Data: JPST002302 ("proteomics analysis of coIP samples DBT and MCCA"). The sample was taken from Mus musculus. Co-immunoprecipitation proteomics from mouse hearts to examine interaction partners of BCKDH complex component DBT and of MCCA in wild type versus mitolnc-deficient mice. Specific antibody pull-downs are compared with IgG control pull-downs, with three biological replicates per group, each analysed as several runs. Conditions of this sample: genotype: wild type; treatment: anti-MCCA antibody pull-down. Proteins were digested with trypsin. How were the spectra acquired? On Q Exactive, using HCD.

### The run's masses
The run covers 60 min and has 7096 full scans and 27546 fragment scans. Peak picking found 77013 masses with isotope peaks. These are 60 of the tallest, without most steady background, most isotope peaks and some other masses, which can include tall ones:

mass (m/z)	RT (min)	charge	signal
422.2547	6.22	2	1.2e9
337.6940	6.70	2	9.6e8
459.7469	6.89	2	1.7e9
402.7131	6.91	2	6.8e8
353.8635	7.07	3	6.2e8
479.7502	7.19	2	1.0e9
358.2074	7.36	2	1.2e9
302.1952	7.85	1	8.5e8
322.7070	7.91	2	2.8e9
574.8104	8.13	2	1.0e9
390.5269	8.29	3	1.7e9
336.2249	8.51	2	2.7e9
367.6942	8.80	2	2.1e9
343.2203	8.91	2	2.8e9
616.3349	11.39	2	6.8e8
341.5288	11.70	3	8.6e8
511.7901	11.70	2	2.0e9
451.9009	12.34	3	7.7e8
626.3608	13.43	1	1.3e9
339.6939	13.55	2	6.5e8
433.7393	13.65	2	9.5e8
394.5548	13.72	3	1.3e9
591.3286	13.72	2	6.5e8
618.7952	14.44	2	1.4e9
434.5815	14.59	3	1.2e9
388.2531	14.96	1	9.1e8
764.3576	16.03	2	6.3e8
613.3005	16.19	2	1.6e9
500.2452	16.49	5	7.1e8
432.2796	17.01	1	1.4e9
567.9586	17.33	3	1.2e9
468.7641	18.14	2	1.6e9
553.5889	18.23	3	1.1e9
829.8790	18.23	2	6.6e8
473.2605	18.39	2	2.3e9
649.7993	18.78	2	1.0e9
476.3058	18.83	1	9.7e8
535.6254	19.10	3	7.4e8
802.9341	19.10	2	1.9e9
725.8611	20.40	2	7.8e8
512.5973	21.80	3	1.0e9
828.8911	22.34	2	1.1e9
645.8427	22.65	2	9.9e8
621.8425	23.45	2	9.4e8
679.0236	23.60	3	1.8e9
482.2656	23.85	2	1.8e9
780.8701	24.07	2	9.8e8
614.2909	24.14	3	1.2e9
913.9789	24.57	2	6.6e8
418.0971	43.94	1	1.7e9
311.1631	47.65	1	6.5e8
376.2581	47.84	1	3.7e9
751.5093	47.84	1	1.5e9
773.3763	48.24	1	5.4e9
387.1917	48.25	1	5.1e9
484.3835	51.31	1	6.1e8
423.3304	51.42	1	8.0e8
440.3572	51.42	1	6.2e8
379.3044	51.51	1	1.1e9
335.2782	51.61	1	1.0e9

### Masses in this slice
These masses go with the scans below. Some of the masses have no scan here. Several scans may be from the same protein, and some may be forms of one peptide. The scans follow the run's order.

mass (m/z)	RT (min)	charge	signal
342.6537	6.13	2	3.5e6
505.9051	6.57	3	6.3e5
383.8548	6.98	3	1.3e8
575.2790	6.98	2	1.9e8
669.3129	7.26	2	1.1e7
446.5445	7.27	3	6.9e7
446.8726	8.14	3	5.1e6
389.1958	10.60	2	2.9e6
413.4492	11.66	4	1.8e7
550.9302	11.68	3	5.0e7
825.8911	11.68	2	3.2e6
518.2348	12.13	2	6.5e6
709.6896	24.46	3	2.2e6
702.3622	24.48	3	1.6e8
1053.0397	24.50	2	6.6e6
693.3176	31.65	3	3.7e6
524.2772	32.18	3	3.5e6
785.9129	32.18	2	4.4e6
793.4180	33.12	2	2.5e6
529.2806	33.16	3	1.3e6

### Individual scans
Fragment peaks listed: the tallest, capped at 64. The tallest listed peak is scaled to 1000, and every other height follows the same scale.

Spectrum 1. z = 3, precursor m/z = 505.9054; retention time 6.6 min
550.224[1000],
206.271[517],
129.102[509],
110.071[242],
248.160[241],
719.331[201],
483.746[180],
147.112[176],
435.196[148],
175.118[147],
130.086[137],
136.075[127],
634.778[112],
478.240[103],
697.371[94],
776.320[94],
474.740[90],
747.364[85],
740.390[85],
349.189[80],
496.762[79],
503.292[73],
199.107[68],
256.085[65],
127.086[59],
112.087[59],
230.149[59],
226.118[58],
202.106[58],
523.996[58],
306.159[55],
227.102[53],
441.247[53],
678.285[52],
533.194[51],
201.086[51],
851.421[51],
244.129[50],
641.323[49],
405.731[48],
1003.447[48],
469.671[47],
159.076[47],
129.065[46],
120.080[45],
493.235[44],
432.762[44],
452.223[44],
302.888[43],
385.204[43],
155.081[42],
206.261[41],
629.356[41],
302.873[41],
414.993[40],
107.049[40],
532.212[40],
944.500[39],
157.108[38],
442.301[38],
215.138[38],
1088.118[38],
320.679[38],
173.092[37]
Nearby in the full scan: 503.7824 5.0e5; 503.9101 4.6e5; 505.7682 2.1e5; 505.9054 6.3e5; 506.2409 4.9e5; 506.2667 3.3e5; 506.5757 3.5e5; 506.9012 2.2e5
Labelled peaks:
- y(1) +K, 147.112
- y(2) +T, 248.160
- y(5) +QKD[Cation:Na], 641.323
- y(6) +V, 740.390
- y(8)^2 +PE, 483.746
- b(3) +RYD, 435.196
- b(4) +D, 550.224
- b(6) +PE, 776.320
- b(8) +VQ, 1003.447
- b(10)^2 +KD[Cation:Na], 634.778
- y(1)-H2O, 129.102
- y(1)-NH3, 130.086
- y(2)-H2O, 230.149
- y(7)-H2O, 851.421
- y(8)-H2O^2, 474.740
- b(4)-H2O, 532.212
- b(4)-NH3, 533.194
- PE-CO internal, 199.107
- PE internal, 227.102
- VQKD[Cation:Na] internal, 493.235
- PEVQKD[Cation:Na] internal, 719.331
- immonium R-NH3, 112.087
- immonium Y, 136.075
Peptide candidates: {"RYDDPEVQKDTK with a sodium ion in place of a proton (+21.982 Da); the site is not settled": 0.90}
Source protein: Stress-70 protein, mitochondrial (Hspa9, P38647)

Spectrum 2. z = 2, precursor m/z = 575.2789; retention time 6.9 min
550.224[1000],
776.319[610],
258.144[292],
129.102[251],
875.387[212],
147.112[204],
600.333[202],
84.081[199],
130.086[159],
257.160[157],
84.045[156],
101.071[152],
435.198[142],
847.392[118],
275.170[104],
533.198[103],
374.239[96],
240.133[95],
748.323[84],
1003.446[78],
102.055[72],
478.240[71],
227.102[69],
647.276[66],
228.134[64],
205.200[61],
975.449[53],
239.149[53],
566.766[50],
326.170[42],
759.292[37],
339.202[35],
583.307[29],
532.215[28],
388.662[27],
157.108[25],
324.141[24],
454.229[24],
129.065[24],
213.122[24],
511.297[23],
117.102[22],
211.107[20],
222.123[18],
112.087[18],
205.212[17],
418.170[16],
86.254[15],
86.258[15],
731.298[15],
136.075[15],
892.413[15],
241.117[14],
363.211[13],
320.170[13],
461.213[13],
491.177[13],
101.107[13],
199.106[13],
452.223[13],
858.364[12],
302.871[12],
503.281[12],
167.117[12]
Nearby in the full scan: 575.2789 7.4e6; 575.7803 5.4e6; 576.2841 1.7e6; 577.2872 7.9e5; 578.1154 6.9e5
Relative to scan 1, this peptide measures about 366.15 Da lighter. Recurring here: scan 1's b(3), b(4), b(6), b(8) and y(1). Moved by the same mass: scan 1's y(5) to 275.170 (y(2) here), y(6) to 374.239 (y(3) here).
Labelled peaks:
- y(1) +K, 147.112
- y(2) +Q, 275.170
- y(3) +V, 374.239
- y(4) +E, 503.281
- y(5) +P, 600.333
- b(2) +RY, 320.170
- b(3) +D, 435.198
- b(4) +D, 550.224
- b(5) +P, 647.276
- b(5)^2, 324.141
- b(6) +E, 776.319
- b(6)^2, 388.662
- b(7) +V, 875.387
- b(8) +Q, 1003.446
- y(1)-H2O, 129.102
- y(1)-NH3, 130.086
- y(2)-H2O, 257.160
- y(2)-NH3, 258.144
- y(5)-NH3, 583.307
- b(3)-NH3, 418.170
- b(4)-H2O, 532.215
- b(4)-NH3, 533.198
- b(6)-NH3, 759.292
- b(7)-NH3, 858.364
- a(6), 748.323
- a(7), 847.392
- a(8), 975.449
- precursor-NH3^2, 566.766
- PE-CO internal, 199.106
- PE internal, 227.102
- VQ internal, 228.134
- PEV internal, 326.170
- PEVQ internal, 454.229
- YDDP internal, 491.177
- immonium E-H2O, 84.045
- immonium K-NH3, 84.081
- immonium Q, 101.071
- immonium K, 101.107
- immonium E, 102.055
- immonium R-NH3, 112.087
- immonium Y, 136.075
Peptide candidates: {"RYDDPEVQK": 0.99}
Source protein: Stress-70 protein, mitochondrial (Hspa9, P38647)

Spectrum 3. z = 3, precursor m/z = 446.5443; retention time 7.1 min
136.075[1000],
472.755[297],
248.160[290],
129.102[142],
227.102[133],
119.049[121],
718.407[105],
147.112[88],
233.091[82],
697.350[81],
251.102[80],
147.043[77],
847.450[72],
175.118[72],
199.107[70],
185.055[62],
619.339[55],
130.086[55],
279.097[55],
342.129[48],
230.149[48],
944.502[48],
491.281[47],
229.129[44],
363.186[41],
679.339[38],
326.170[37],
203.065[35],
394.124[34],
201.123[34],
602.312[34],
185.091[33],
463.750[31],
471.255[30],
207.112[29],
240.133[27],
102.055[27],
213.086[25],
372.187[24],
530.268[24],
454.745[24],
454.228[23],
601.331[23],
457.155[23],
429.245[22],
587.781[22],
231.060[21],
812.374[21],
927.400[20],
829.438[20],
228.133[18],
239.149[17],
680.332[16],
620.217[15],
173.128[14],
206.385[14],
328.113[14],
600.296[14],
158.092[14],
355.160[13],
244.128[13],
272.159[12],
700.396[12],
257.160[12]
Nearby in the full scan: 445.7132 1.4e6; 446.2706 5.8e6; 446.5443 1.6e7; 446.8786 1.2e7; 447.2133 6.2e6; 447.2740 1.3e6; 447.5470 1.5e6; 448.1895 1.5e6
Labelled peaks:
- y(1) +K, 147.112
- y(2) +T, 248.160
- y(3) +D, 363.186
- y(4) +K, 491.281
- y(5) +Q, 619.339
- y(6) +V, 718.407
- y(7) +E, 847.450
- y(8) +P, 944.502
- y(8)^2, 472.755
- y(9)^2 +D, 530.268
- y(10)^2 +D, 587.781
- b(2) +YD, 279.097
- b(3) +D, 394.124
- b(5) +PE, 620.217
- y(1)-H2O, 129.102
- y(1)-NH3, 130.086
- y(2)-H2O, 230.149
- y(5)-H2O, 601.331
- y(5)-NH3, 602.312
- y(6)-H2O, 700.396
- y(7)-H2O, 829.438
- y(8)-H2O^2, 463.750
- a(2), 251.102
- DP-CO internal, 185.091
- PE-CO internal, 199.107
- DD-CO internal, 203.065
- DP internal, 213.086
- PE internal, 227.102
- VQ internal, 228.133
- DD internal, 231.060
- KD internal, 244.128
- QK internal, 257.160
- PEV internal, 326.170
- DDP internal, 328.113
- DPE internal, 342.129
- QKD internal, 372.187
- PEVQ internal, 454.228
- DDPE internal, 457.155
- VQKD internal, 471.255
- PEVQKD internal, 697.350
- immonium E, 102.055
- immonium Y, 136.075
Peptide candidates: {"YDDPEVQKDTK": 0.99}
Source protein: Stress-70 protein, mitochondrial (Hspa9, P38647)

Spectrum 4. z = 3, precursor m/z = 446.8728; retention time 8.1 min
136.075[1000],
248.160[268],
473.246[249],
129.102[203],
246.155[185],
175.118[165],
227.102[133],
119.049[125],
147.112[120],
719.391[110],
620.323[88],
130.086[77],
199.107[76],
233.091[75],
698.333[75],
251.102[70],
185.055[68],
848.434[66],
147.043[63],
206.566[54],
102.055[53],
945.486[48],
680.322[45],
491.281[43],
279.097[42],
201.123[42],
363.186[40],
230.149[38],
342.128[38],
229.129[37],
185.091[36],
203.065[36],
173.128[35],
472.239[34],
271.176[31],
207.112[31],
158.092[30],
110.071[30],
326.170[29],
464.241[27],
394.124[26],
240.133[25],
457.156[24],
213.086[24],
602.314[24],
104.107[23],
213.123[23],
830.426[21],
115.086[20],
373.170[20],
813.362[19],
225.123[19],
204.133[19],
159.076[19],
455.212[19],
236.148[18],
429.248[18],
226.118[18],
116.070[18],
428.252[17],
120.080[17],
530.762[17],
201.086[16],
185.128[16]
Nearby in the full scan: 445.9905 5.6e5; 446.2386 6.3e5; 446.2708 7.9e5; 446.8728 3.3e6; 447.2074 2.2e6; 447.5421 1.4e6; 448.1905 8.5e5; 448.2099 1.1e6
Compared with scan 3, this peptide measures about 0.99 Da heavier. Shared peaks include scan 3's b(2), b(3), y(1), y(2), y(3) and y(4). Moved by the same mass, divided by the ion's charge: scan 3's y(5) to 620.323, y(6) to 719.391, y(7) to 848.434, y(8) to 945.486, y(8)^2 to 473.246.
Labelled peaks:
- y(1) +K, 147.112
- y(2) +T, 248.160
- y(3) +D, 363.186
- y(4) +K, 491.281
- y(5) +Q[Deamidated], 620.323
- y(6) +V, 719.391
- y(7) +E, 848.434
- y(8) +P, 945.486
- y(8)^2, 473.246
- y(9)^2 +D, 530.762
- b(2) +YD, 279.097
- b(3) +D, 394.124
- y(1)-H2O, 129.102
- y(1)-NH3, 130.086
- y(2)-H2O, 230.149
- y(2)-NH3^2, 116.070
- y(5)-H2O, 602.314
- y(7)-H2O, 830.426
- y(8)-H2O^2, 464.241
- a(2), 251.102
- DP-CO internal, 185.091
- PE-CO internal, 199.107
- DP internal, 213.086
- PE internal, 227.102
- PEV internal, 326.170
- DPE internal, 342.128
- Q[Deamidated]KD internal, 373.170
- PEVQ[Deamidated] internal, 455.212
- DDPE internal, 457.156
- VQ[Deamidated]KD internal, 472.239
- PEVQ[Deamidated]KD internal, 698.333
- immonium E, 102.055
- immonium Y, 136.075
Peptide candidates: {"YDDPEVQ[Deamidated]KDTK": 0.99}
Source protein: Stress-70 protein, mitochondrial (Hspa9, P38647)

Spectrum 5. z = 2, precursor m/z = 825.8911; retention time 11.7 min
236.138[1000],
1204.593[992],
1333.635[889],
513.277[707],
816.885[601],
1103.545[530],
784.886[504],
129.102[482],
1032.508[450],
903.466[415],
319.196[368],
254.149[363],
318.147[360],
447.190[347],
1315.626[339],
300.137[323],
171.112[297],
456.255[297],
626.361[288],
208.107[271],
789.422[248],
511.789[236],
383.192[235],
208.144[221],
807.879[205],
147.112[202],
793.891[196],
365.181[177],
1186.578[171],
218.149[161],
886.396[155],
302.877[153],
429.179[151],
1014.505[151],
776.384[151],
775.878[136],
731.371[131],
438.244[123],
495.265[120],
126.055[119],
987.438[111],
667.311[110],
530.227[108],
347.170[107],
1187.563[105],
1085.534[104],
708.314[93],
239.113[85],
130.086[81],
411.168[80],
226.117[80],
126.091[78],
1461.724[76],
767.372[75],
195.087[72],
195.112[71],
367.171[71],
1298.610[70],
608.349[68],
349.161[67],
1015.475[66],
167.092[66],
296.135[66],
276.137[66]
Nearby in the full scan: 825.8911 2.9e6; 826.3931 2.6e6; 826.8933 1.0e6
Labelled peaks:
- y(1) +K, 147.112
- y(2) +A, 218.149
- y(3) +T, 319.196
- y(4) +H, 456.255
- y(5) +G, 513.277
- y(6) +L, 626.361
- y(7) +Y, 789.422
- y(8) +N, 903.466
- y(9) +E, 1032.508
- y(10) +A, 1103.545
- y(11) +T, 1204.593
- y(12) +E, 1333.635
- y(13) +K, 1461.724
- y(13)^2, 731.371
- b(2) +[Acetyl]-M[Oxidation]K, 318.147
- b(3) +E, 447.190
- y(1)-H2O, 129.102
- y(1)-NH3, 130.086
- y(4)-H2O, 438.244
- y(5)-H2O, 495.265
- y(6)-H2O, 608.349
- y(9)-H2O, 1014.505
- y(9)-NH3, 1015.475
- y(10)-H2O, 1085.534
- y(11)-H2O, 1186.578
- y(11)-NH3, 1187.563
- y(12)-H2O, 1315.626
- b(2)-CH4SO, 254.149
- b(2)-H2O, 300.137
- b(3)-CH4SO, 383.192
- b(3)-H2O, 429.179
- b(4)-H2O, 530.227
- b(12)-H2O^2, 708.314
- precursor-CH4SO^2, 793.891
- precursor-H2O^2, 816.885
- GH-CO internal, 167.092
- LG internal, 171.112
- GH internal, 195.087
- HT internal, 239.113
- GHT internal, 296.135
- GHTA internal, 367.171
Peptide candidates: {"[Acetyl]-M[Oxidation]KETAENYLGHTAK": 0.90}
Source protein: Stress-70 protein, mitochondrial (Hspa9, P38647)

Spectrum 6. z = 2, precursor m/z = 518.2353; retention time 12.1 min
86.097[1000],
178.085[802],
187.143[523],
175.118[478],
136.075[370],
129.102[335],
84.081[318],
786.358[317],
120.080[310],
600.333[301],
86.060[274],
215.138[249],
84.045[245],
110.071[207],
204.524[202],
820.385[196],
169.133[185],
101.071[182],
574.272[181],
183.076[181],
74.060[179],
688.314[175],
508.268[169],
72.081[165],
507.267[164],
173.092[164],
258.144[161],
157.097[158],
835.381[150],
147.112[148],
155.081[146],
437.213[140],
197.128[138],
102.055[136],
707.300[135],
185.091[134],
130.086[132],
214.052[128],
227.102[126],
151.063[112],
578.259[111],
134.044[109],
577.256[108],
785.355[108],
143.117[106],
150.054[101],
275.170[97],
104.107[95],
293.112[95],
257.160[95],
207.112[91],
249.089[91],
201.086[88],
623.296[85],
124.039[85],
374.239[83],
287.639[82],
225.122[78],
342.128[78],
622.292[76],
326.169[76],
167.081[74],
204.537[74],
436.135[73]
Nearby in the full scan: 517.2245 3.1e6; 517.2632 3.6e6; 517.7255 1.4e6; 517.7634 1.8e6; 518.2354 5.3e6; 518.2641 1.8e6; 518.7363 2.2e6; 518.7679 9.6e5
Compared with scan 2, the neutral mass is about 114.09 Da lighter. The peaks in common include scan 2's y(1), y(2), y(3) and y(5). Shifted by that mass: that scan's b(4) to 436.135 (b(3) here).
Labelled peaks:
- y(1) +K, 147.112
- y(2) +Q, 275.170
- y(3) +V, 374.239
- y(5) +PE, 600.333
- b(3) +[Acetyl]-YDD, 436.135
- y(1)-H2O, 129.102
- y(1)-NH3, 130.086
- y(2)-H2O, 257.160
- y(2)-NH3, 258.144
- a(1), 178.085
- a(2), 293.112
- PEV internal, 326.169
- DPE internal, 342.128
- immonium V, 72.081
- immonium E-H2O, 84.045
- immonium K-NH3, 84.081
- immonium Q, 101.071
- immonium E, 102.055
- immonium Y, 136.075
Peptide candidates: {"[Acetyl]-YDDPEVQK": 0.65}
Source protein: Stress-70 protein, mitochondrial (Hspa9, P38647), if the peptide is right

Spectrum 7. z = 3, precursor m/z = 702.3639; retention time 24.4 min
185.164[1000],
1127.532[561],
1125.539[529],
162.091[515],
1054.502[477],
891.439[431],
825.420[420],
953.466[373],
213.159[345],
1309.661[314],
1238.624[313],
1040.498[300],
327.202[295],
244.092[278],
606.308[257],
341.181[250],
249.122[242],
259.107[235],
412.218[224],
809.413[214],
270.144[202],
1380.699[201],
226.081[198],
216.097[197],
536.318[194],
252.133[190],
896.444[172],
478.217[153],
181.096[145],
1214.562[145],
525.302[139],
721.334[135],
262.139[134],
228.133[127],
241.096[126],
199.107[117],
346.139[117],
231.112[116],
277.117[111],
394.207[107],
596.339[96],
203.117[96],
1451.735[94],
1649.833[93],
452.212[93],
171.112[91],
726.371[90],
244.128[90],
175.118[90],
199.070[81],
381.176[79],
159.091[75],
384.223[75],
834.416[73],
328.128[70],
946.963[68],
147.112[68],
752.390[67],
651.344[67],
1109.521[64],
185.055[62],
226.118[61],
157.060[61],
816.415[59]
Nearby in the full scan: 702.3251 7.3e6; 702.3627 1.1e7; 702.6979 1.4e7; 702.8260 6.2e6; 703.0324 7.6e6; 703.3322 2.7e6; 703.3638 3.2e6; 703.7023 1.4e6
Labelled peaks:
- y(1) +K, 147.112
- y(2) +D, 262.139
- y(4) +SE, 478.217
- y(5) +K, 606.308
- y(6) +D, 721.334
- y(7) +L, 834.416
- y(8) +G, 891.439
- y(9) +Y, 1054.502
- y(10) +A, 1125.539
- y(11) +L, 1238.624
- y(12) +A, 1309.661
- y(13) +A, 1380.699
- y(14) +A, 1451.735
- y(14)^2, 726.371
- y(16) +PT, 1649.833
- y(16)^2, 825.420
- y(18)^2 +NE, 946.963
- b(2) +VI, 213.159
- b(3) +N, 327.202
- y(2)-H2O, 244.128
- y(7)-H2O, 816.415
- a(2), 185.164
- GL internal, 171.112
- PT-H2O internal, 181.096
- PT internal, 199.107
- NE-CO internal, 216.097
- NE-H2O internal, 226.081
- IN internal, 228.133
- NE internal, 244.092
- PTA-H2O internal, 252.133
- PTA internal, 270.144
- PTAA internal, 341.181
- PTAAA internal, 412.218
- PTAAAL internal, 525.302
Peptide candidates: {"VINEPTAAALAYGLDKSEDK": 0.99}
Source protein: Stress-70 protein, mitochondrial (Hspa9, P38647)

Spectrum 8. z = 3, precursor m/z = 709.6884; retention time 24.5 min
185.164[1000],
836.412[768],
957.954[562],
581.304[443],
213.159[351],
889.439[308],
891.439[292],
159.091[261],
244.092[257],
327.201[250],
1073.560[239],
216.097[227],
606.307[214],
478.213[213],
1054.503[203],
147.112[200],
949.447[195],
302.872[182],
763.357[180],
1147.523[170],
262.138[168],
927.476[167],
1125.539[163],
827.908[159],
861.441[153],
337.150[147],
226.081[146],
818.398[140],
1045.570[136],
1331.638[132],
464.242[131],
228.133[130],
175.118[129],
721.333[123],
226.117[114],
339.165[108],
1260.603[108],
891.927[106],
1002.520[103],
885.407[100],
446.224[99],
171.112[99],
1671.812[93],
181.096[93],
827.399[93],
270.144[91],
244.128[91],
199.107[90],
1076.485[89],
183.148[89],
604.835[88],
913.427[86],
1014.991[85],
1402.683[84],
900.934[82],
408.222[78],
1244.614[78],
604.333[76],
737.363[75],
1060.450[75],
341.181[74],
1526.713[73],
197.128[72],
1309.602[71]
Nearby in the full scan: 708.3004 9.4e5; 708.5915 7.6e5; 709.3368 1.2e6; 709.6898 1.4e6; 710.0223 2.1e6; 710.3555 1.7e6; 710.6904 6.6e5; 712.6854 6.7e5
Labelled peaks: none made
Peptide candidates: not identified

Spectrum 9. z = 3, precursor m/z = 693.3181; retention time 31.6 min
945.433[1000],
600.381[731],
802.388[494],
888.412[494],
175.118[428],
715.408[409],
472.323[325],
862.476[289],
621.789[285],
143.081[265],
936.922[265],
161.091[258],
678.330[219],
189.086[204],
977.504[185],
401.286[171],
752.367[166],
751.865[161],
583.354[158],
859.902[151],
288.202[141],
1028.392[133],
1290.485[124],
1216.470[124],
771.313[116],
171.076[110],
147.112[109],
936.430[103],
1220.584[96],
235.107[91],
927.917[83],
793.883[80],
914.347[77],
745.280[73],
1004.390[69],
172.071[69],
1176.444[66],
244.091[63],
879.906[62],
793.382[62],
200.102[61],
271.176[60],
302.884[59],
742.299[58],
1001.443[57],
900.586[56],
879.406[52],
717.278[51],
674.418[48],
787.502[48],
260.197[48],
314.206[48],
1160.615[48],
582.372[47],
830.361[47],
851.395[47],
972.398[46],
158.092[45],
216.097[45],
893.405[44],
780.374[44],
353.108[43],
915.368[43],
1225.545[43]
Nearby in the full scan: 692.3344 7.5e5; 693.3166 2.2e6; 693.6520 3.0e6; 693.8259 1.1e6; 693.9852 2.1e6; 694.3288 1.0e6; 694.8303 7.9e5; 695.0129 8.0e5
Labelled peaks: none made
Peptide candidates: unidentified

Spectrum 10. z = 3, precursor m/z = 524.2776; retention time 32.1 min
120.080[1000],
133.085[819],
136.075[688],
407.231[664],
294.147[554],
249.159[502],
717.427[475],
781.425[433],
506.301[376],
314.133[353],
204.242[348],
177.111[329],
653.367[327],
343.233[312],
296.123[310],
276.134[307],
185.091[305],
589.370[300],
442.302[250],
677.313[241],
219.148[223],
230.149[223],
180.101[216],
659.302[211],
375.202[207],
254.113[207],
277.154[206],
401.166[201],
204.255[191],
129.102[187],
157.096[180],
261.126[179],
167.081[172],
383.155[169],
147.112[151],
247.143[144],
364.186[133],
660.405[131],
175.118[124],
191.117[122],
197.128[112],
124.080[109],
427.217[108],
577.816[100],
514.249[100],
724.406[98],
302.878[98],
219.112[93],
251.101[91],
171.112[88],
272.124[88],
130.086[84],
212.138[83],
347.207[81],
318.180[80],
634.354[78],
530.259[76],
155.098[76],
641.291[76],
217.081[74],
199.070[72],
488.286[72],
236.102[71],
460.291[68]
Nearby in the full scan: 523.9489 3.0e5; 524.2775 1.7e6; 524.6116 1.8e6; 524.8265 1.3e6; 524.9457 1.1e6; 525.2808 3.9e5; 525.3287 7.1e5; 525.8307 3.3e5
Labelled peaks:
- y(1) +K, 147.112
- y(2) +M[Oxidation], 294.147
- y(3) +L, 407.231
- y(4) +V, 506.301
- y(5) +F, 653.367
- y(6) +A, 724.406
- y(7) +G, 781.425
- b(2) +LY, 277.154
- b(3) +S, 364.186
- b(6) +PSQ[Deamidated], 677.313
- y(1)-H2O, 129.102
- y(1)-NH3, 130.086
- y(2)-CH4SO, 230.149
- y(3)-CH4SO, 343.233
- y(4)-CH4SO, 442.302
- y(4)-H2O, 488.286
- y(5)-CH4SO, 589.370
- y(6)-CH4SO, 660.405
- y(7)-CH4SO, 717.427
- b(5)-H2O, 530.259
- b(6)-H2O, 659.302
- a(2), 249.159
- SPS-H2O internal, 254.113
- SPS internal, 272.124
- GAF internal, 276.134
- PSQ[Deamidated]-H2O internal, 296.123
- PSQ[Deamidated] internal, 314.133
- AFV internal, 318.180
- GAFV internal, 375.202
- SPSQ[Deamidated] internal, 401.166
- PSQ[Deamidated]I internal, 427.217
- immonium F, 120.080
- immonium Y, 136.075
Peptide candidates: {"LYSPSQ[Deamidated]IGAFVLM[Oxidation]K": 0.98}
Source protein: Stress-70 protein, mitochondrial (Hspa9, P38647)

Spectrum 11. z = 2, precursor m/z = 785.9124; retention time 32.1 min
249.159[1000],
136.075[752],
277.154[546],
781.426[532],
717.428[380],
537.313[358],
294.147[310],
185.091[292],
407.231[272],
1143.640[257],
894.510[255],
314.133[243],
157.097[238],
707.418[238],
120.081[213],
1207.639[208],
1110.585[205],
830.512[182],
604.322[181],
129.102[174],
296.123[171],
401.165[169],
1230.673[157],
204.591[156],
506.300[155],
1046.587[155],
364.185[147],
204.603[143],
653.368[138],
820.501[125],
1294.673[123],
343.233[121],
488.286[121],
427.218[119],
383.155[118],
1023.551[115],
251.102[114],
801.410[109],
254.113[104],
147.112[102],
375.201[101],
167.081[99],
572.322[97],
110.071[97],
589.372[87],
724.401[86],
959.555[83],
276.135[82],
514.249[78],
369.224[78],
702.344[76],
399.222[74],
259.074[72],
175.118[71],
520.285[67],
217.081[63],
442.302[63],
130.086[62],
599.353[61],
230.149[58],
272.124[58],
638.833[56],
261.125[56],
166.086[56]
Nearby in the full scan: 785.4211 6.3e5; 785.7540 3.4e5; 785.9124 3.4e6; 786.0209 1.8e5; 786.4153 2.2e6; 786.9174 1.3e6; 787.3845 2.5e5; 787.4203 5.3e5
The same neutral mass as scan 10, in a different charge state and at about the same time. Recurring here: scan 10's b(3), y(1), y(2), y(3), y(4), y(5), y(6) and y(7).
Labelled peaks:
- y(1) +K, 147.112
- y(2) +M[Oxidation], 294.147
- y(3) +L, 407.231
- y(4) +V, 506.300
- y(5) +F, 653.368
- y(6) +A, 724.401
- y(7) +G, 781.426
- y(8) +I, 894.510
- y(9) +Q[Deamidated], 1023.551
- y(10) +S, 1110.585
- y(11) +P, 1207.639
- y(11)^2, 604.322
- y(12) +S, 1294.673
- b(2) +LY, 277.154
- b(3) +S, 364.185
- y(1)-H2O, 129.102
- y(1)-NH3, 130.086
- y(2)-CH4SO, 230.149
- y(2)-H2O, 276.135
- y(3)-CH4SO, 343.233
- y(4)-CH4SO, 442.302
- y(4)-H2O, 488.286
- y(5)-CH4SO, 589.372
- y(7)-CH4SO, 717.428
- y(8)-CH4SO, 830.512
- y(9)-CH4SO, 959.555
- y(10)-CH4SO, 1046.587
- y(11)-CH4SO, 1143.640
- y(11)-CH4SO^2, 572.322
- y(12)-CH4SO, 1230.673
- y(12)-H2O^2, 638.833
- a(2), 249.159
- SP-CO internal, 157.097
- SP-H2O internal, 167.081
- SP internal, 185.091
- SQ[Deamidated] internal, 217.081
- YS internal, 251.102
- SPS-H2O internal, 254.113
- LM[Oxidation] internal, 261.125
- SPS internal, 272.124
- PSQ[Deamidated]-H2O internal, 296.123
- PSQ[Deamidated] internal, 314.133
- GAFV internal, 375.201
- SPSQ[Deamidated] internal, 401.165
- PSQ[Deamidated]I internal, 427.218
- immonium F, 120.081
- immonium Y, 136.075
Peptide candidates: {"LYSPSQ[Deamidated]IGAFVLM[Oxidation]K": 0.99}
Source protein: Stress-70 protein, mitochondrial (Hspa9, P38647)

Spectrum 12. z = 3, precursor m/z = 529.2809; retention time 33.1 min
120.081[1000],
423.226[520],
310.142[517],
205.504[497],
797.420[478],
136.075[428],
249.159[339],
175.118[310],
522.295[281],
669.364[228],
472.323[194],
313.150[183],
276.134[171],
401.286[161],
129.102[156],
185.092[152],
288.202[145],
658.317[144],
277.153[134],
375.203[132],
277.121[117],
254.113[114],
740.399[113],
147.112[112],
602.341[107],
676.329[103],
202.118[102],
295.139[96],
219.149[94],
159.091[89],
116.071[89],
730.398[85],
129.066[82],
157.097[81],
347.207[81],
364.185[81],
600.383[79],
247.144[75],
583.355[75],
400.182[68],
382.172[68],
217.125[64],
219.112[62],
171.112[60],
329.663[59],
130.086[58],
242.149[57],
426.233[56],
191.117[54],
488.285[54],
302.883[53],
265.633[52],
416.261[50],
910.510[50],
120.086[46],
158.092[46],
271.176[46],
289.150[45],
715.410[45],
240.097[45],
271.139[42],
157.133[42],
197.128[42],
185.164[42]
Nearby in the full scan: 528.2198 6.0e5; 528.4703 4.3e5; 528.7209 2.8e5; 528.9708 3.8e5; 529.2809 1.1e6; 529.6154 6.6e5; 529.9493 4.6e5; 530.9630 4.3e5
Compared with scan 10, the neutral mass is about 15.01 Da heavier. Shared peaks include scan 10's b(2), b(3) and y(1).
Labelled peaks:
- y(1) +K, 147.112
- y(2) +M[Dioxidation], 310.142
- y(3) +L, 423.226
- y(4) +V, 522.295
- y(5) +F, 669.364
- y(6) +A, 740.399
- y(7) +G, 797.420
- y(8) +I, 910.510
- b(2) +LY, 277.153
- b(3) +S, 364.185
- b(6) +PSQ, 676.329
- y(1)-H2O, 129.102
- y(1)-NH3, 130.086
- b(6)-H2O, 658.317
- a(2), 249.159
- GA internal, 129.066
- SP-CO internal, 157.097
- IG internal, 171.112
- SP internal, 185.092
- AF-CO internal, 191.117
- AF internal, 219.112
- FV-CO internal, 219.149
- QI internal, 242.149
- FV internal, 247.144
- GAF internal, 276.134
- LM[Dioxidation] internal, 277.121
- PSQ-H2O internal, 295.139
- PSQ internal, 313.150
- GAFV internal, 375.203
- SPSQ internal, 400.182
- PSQI internal, 426.233
- immonium F, 120.081
- immonium Y, 136.075
Peptide candidates: {"LYSPSQIGAFVLM[Dioxidation]K": 0.90}
Source protein: Stress-70 protein, mitochondrial (Hspa9, P38647)

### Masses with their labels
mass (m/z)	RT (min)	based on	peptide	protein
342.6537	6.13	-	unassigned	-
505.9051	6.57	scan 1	RYDDPEVQKDTK with a sodium ion in place of a proton (+21.982 Da); the site is not settled	Hspa9
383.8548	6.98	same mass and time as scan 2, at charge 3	RYDDPEVQK	Hspa9
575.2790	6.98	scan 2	RYDDPEVQK	Hspa9
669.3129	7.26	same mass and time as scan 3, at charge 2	YDDPEVQKDTK	Hspa9
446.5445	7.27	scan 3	YDDPEVQKDTK	Hspa9
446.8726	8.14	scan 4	YDDPEVQ[Deamidated]KDTK	Hspa9
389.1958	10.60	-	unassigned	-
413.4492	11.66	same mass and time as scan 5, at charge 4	[Acetyl]-M[Oxidation]KETAENYLGHTAK	Hspa9
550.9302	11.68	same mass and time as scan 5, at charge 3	[Acetyl]-M[Oxidation]KETAENYLGHTAK	Hspa9
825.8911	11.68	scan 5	[Acetyl]-M[Oxidation]KETAENYLGHTAK	Hspa9
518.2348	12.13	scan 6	[Acetyl]-YDDPEVQK (uncertain)	Hspa9, if the peptide is right
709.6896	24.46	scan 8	unassigned	-
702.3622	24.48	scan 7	VINEPTAAALAYGLDKSEDK	Hspa9
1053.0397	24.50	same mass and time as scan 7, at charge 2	VINEPTAAALAYGLDKSEDK	Hspa9
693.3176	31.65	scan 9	unassigned	-
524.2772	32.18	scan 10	LYSPSQ[Deamidated]IGAFVLM[Oxidation]K	Hspa9
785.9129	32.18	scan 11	LYSPSQ[Deamidated]IGAFVLM[Oxidation]K	Hspa9
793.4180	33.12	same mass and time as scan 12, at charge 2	LYSPSQIGAFVLM[Dioxidation]K	Hspa9
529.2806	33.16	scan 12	LYSPSQIGAFVLM[Dioxidation]K	Hspa9

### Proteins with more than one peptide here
- Scans 1, 2, 3, 4, 5, 7, 10, 11 and 12: 6 peptides of Stress-70 protein, mitochondrial (Hspa9, P38647). These scans cover residues 127-138, 160-187 and 219-238 of its 679 residues. Scan 6 may belong here too.